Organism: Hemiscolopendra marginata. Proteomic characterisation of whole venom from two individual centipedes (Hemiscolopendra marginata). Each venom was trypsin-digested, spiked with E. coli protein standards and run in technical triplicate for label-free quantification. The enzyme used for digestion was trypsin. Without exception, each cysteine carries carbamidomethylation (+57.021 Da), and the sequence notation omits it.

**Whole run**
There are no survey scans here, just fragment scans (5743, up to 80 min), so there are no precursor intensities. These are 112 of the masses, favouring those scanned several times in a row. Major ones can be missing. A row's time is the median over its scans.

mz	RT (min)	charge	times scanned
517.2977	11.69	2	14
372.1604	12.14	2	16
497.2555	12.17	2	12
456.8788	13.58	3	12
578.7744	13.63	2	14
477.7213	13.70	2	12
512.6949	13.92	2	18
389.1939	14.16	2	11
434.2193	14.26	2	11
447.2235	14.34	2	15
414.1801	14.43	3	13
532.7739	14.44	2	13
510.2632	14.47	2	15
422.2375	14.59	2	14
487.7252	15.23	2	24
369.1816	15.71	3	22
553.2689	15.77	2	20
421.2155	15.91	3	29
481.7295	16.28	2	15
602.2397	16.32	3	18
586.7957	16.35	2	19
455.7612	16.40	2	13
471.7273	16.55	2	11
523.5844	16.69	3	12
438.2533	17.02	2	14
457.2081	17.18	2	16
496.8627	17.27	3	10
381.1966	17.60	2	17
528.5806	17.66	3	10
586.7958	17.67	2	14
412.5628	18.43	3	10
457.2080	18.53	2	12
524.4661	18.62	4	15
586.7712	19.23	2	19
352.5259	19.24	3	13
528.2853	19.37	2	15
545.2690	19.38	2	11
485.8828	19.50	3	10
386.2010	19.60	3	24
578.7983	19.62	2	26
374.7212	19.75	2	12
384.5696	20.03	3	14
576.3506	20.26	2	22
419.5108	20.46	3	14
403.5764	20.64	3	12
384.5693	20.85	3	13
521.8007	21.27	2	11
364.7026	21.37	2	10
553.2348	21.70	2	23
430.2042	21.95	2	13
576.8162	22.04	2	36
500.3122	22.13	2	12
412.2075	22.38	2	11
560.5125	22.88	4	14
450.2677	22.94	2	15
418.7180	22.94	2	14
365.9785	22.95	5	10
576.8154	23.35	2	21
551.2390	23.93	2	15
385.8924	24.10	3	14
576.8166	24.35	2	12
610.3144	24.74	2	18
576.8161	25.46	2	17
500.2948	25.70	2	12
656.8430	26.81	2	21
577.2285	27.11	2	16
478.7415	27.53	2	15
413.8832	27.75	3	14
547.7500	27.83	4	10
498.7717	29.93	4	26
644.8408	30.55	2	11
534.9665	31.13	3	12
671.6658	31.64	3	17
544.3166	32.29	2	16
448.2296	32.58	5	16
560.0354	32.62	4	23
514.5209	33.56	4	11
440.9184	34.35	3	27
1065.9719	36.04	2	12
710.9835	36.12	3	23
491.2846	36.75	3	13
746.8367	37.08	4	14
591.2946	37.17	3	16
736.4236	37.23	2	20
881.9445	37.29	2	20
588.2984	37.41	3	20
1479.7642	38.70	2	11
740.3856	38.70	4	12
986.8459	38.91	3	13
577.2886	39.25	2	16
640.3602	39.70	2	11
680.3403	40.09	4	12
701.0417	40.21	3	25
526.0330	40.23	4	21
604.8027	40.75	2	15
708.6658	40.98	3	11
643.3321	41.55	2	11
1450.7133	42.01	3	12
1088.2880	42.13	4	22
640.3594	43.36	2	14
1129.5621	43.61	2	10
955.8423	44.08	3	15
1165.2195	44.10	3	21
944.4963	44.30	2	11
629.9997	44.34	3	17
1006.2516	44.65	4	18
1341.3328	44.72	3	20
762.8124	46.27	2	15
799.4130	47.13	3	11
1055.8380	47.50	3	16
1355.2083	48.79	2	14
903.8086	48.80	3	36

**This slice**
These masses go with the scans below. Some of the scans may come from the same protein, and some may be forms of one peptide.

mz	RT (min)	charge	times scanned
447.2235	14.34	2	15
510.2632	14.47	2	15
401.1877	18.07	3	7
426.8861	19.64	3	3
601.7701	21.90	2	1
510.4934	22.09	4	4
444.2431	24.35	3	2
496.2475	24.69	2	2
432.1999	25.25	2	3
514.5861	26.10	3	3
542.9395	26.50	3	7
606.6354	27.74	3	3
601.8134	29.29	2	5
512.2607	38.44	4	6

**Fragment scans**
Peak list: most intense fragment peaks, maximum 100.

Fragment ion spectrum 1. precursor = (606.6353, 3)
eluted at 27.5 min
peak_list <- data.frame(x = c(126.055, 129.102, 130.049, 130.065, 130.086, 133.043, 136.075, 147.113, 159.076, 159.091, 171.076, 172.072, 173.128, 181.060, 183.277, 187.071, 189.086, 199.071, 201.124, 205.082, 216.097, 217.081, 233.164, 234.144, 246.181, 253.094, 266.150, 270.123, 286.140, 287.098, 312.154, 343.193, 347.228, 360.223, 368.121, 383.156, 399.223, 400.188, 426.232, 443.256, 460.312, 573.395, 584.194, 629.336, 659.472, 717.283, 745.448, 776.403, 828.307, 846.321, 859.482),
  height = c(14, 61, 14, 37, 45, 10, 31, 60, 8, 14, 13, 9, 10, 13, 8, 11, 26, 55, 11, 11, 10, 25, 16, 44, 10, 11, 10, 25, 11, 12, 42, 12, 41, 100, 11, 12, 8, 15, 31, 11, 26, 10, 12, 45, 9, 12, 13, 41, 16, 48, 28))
Match: YVHDDSEINGDIIISK
ID confidence: 0.99
From: U-SLPTX11 (A0A646QF65, Hemiscolopendra marginata)
Interpreted peaks: 147.113 is y1, 234.144 is y2, 347.228 is y3, 460.312 is y4, 573.395 is y5, 745.448 is y7, 859.482 is y8, 717.283 is b6, 846.321 is b7, 129.102 is y1-H2O, 130.086 is y1-NH3, 828.307 is b7-H2O, 286.140 is int(GDI), 287.098 is int(NGD), 368.121 is int(HDD), 399.223 is int(GDII), 136.075 is Y immonium

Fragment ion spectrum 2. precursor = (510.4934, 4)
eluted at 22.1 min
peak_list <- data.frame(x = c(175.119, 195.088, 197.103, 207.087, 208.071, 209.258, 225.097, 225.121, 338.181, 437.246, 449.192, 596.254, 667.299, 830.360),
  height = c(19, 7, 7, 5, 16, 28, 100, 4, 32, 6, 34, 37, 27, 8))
Match: SHIVEGKGHTYYAFNCR
ID confidence: 0.99
From: SLPTX11 (A0A646QCQ6, Hemiscolopendra marginata)
Interpreted peaks: 175.119 is y1, 449.192 is y3, 596.254 is y4, 667.299 is y5, 830.360 is y6, 225.097 is b2, 338.181 is b3, 437.246 is b4, 207.087 is b2-H2O, 197.103 is a2, 195.088 is int(GH)

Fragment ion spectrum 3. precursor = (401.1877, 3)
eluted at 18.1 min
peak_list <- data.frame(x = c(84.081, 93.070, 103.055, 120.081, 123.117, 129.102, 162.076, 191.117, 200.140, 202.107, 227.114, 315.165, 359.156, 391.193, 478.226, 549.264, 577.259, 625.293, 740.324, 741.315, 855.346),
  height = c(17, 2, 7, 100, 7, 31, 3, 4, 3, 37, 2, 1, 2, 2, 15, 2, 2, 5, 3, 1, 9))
Match: KAPCEHATCK
ID confidence: 0.30
From: Nitric oxide synthase (A0A646QEM1, Hemiscolopendra marginata), if the peptide is right
Interpreted peaks: 200.140 is b2, 129.102 is y1-H2O, 84.081 is K-NH3 immonium

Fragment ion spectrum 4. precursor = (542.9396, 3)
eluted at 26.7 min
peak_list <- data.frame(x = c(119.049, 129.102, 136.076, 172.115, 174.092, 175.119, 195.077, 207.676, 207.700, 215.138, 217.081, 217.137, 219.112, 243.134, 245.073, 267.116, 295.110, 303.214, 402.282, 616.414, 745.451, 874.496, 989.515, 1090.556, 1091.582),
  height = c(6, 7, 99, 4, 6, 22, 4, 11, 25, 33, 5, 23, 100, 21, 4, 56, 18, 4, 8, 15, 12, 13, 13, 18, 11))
Match: YMIETDEETIVKR
ID confidence: 0.99
From: SLPTX11 (A0A646QCQ6, Hemiscolopendra marginata)
Interpreted peaks: 175.119 is y1, 303.214 is y2, 402.282 is y3, 616.414 is y5, 745.451 is y6, 874.496 is y7, 989.515 is y8, 1090.556 is y9, 295.110 is b2, 267.116 is a2, 215.138 is int(TI), 217.081 is int(TD), 243.134 is int(IE), 136.076 is Y immonium

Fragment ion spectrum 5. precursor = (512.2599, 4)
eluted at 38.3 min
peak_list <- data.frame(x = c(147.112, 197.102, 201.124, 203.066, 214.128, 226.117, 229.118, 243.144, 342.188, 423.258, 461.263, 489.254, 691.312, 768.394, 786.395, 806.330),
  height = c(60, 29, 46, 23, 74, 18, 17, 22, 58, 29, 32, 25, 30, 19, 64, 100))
Match: GRQFSDDIVNKFTDYLK
ID confidence: 0.90
From: Venom protein (A0A646QEM9, Hemiscolopendra marginata)
Interpreted peaks: 147.112 is y1, 423.258 is y3, 786.395 is y6, 214.128 is b2, 342.188 is b3, 489.254 is b4, 691.312 is b6, 806.330 is b7, 768.394 is y6-H2O, 197.102 is b2-NH3, 201.124 is int(DI-CO), 203.066 is int(SD), 229.118 is int(DI), 243.144 is int(NK)

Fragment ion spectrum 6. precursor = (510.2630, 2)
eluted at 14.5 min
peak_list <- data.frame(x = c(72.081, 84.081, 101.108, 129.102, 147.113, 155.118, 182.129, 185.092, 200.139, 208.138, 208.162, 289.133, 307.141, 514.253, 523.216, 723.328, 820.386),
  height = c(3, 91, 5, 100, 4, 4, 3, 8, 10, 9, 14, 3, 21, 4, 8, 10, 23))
Match: KAPSITDCK
ID confidence: 0.99
From: Venom protein (A0A646QE77, Hemiscolopendra marginata)
Interpreted peaks: 147.113 is y1, 307.141 is y2, 523.216 is y4, 723.328 is y6, 820.386 is y7, 200.139 is b2, 129.102 is y1-H2O, 289.133 is y2-H2O, 182.129 is b2-H2O, 101.108 is a1, 514.253 is int(PSITD), 84.081 is K-NH3 immonium

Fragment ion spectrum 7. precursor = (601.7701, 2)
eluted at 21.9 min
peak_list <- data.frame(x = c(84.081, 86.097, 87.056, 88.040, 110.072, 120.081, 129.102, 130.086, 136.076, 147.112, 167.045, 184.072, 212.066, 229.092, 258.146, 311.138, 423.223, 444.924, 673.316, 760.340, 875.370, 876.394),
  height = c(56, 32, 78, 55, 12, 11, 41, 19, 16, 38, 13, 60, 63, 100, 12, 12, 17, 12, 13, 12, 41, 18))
Match: NNVDSSYFEK
ID confidence: 0.99
From: SLPTX11 (A0A646QE17, Hemiscolopendra marginata)
Interpreted peaks: 147.112 is y1, 423.223 is y3, 673.316 is y5, 760.340 is y6, 875.370 is y7, 229.092 is b2, 129.102 is y1-H2O, 130.086 is y1-NH3, 258.146 is y2-H2O, 212.066 is b2-NH3, 311.138 is b3-NH3, 87.056 is a1, 84.081 is K-NH3 immonium, 88.040 is D immonium, 120.081 is F immonium, 136.076 is Y immonium

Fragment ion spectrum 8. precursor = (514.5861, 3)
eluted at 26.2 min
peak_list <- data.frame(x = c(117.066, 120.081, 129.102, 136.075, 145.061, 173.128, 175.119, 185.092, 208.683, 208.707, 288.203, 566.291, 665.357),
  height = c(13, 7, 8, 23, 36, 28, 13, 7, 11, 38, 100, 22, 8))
Match: SGETTVGSGTVYDIR
ID confidence: 0.90
From: SLPTX11 (A0A646QE17, Hemiscolopendra marginata)
Interpreted peaks: 175.119 is y1, 288.203 is y2, 566.291 is y4, 665.357 is y5, 145.061 is b2, 117.066 is a2, 136.075 is Y immonium

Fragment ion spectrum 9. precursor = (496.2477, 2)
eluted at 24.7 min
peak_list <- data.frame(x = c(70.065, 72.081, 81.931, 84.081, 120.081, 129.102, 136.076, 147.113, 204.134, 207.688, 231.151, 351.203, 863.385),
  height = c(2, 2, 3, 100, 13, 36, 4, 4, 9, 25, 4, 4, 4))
Match: KFSDYFGK
ID confidence: 0.99
From: Venom protein (A0A646QFF7, Hemiscolopendra marginata)
Interpreted peaks: 147.113 is y1, 204.134 is y2, 351.203 is y3, 863.385 is y7, 129.102 is y1-H2O, 84.081 is K-NH3 immonium, 120.081 is F immonium, 136.076 is Y immonium

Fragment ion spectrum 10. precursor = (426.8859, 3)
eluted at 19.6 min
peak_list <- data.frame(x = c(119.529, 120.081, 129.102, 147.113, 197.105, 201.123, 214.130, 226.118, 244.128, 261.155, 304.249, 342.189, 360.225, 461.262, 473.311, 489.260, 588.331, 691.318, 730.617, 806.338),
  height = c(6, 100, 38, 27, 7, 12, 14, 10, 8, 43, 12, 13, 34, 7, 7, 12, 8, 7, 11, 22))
Against scan 5, this peptide measures about 767.37 Da lighter. The peaks in common include scan 5's b2, b3, b4, b6, b7 and y1.
Match: GRQFSDDIVNK
ID confidence: 0.99
From: Venom protein (A0A646QEM9, Hemiscolopendra marginata)
Interpreted peaks: 147.113 is y1, 261.155 is y2, 360.225 is y3, 473.311 is y4, 588.331 is y5, 214.130 is b2, 342.189 is b3, 489.260 is b4, 691.318 is b6, 806.338 is b7, 129.102 is y1-H2O, 244.128 is y2-NH3, 197.105 is b2-NH3, 461.262 is a4, 120.081 is F immonium

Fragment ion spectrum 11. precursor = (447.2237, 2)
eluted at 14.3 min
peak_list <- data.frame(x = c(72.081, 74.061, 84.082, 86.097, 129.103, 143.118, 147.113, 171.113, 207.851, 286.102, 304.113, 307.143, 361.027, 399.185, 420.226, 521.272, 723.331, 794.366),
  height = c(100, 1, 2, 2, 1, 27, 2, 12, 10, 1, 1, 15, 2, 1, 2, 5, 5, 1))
Match: VASDTICK
ID confidence: 0.99
From: SLPTX11 (A0A646QE17, Hemiscolopendra marginata)
Interpreted peaks: 147.113 is y1, 307.143 is y2, 420.226 is y3, 521.272 is y4, 723.331 is y6, 794.366 is y7, 171.113 is b2, 129.103 is y1-H2O, 143.118 is a2, 286.102 is int(SDT-H2O), 304.113 is int(SDT), 72.081 is V immonium, 74.061 is T immonium, 84.082 is K-NH3 immonium, 86.097 is L/I immonium

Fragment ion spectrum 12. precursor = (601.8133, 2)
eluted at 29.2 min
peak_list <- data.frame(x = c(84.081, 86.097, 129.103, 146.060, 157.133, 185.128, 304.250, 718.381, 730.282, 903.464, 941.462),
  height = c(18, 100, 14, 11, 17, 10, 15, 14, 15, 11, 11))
Match: LADGQALLMDR
ID confidence: 0.90
From: SLPTX11 (A0A646QE17, Hemiscolopendra marginata)
Interpreted peaks: 718.381 is y6, 903.464 is y8, 185.128 is b2, 157.133 is a2, 86.097 is L/I immonium

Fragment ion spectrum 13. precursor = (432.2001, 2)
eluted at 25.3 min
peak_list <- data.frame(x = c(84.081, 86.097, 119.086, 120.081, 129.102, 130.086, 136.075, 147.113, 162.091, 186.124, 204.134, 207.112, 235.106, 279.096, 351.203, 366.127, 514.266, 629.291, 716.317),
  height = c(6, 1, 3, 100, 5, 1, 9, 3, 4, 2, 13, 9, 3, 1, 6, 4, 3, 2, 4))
Against scan 9, this peptide measures about 128.10 Da lighter. Shared peaks include that scan's y1, y2 and y3.
Match: FSDYFGK
ID confidence: 0.99
From: Venom protein (A0A646QFF7, Hemiscolopendra marginata)
Interpreted peaks: 147.113 is y1, 204.134 is y2, 351.203 is y3, 514.266 is y4, 629.291 is y5, 716.317 is y6, 235.106 is b2, 129.102 is y1-H2O, 130.086 is y1-NH3, 186.124 is y2-H2O, 207.112 is a2, 279.096 is int(DY), 366.127 is int(SDY), 84.081 is K-NH3 immonium, 120.081 is F immonium, 136.075 is Y immonium

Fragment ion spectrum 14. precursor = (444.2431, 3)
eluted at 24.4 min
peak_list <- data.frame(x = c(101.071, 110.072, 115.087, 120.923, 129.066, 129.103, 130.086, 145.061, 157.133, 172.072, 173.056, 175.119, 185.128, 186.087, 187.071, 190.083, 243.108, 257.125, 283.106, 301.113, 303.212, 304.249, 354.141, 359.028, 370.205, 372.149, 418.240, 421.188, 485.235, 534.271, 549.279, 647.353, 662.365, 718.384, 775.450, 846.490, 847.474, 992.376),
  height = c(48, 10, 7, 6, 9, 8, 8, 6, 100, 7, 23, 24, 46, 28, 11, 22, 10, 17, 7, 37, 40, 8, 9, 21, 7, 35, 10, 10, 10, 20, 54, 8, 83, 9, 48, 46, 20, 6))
Match: LADGQALLMDRK
ID confidence: 0.99
From: SLPTX11 (A0A646QE17, Hemiscolopendra marginata)
Interpreted peaks: 303.212 is y2, 418.240 is y3, 549.279 is y4, 662.365 is y5, 775.450 is y6, 846.490 is y7, 185.128 is b2, 485.235 is b5, 129.103 is y1-H2O, 130.086 is y1-NH3, 157.133 is a2, 145.061 is int(DG-CO), 173.056 is int(DG), 186.087 is int(GQ), 187.071 is int(AD), 257.125 is int(GQA), 301.113 is int(DGQ), 370.205 is int(GQAL), 372.149 is int(ADGQ), 101.071 is Q immonium

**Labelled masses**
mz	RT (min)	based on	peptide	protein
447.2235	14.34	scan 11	VASDTICK	SLPTX11 (A0A646QE17)
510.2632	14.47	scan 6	KAPSITDCK	Venom protein (A0A646QE77)
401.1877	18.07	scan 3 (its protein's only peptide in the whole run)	KAPCEHATCK (only a guess)	Nitric oxide synthase (A0A646QEM1), if the peptide is right (rests on one peptide)
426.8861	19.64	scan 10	GRQFSDDIVNK	Venom protein (A0A646QEM9)
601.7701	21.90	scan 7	NNVDSSYFEK	SLPTX11 (A0A646QE17)
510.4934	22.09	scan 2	SHIVEGKGHTYYAFNCR	SLPTX11 (A0A646QCQ6)
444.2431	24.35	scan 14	LADGQALLMDRK	SLPTX11 (A0A646QE17)
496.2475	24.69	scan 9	KFSDYFGK	Venom protein (A0A646QFF7)
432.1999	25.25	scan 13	FSDYFGK	Venom protein (A0A646QFF7)
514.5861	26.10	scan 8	SGETTVGSGTVYDIR	SLPTX11 (A0A646QE17)
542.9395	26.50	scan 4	YMIETDEETIVKR	SLPTX11 (A0A646QCQ6)
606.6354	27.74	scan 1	YVHDDSEINGDIIISK	U-SLPTX11 (A0A646QF65)
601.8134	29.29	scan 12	LADGQALLMDR	SLPTX11 (A0A646QE17)
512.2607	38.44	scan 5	GRQFSDDIVNKFTDYLK	Venom protein (A0A646QEM9)

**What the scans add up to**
- Scans 2 and 4: 2 peptides of SLPTX11 (A0A646QCQ6, Hemiscolopendra marginata). These scans cover residues 27-39 and 217-233 of its 235 residues.
- Scans 5 and 10: 2 peptides of Venom protein (A0A646QEM9, Hemiscolopendra marginata). These scans cover residues 142-158 of its 178 residues.
- Scans 7, 8, 11, 12 and 14: 5 peptides of SLPTX11 (A0A646QE17, Hemiscolopendra marginata). These scans cover residues 23-32, 40-47, 181-192 and 209-223 of its 225 residues.
- Scans 9 and 13: 2 peptides of Venom protein (A0A646QFF7, Hemiscolopendra marginata). These scans cover residues 171-178 of its 196 residues.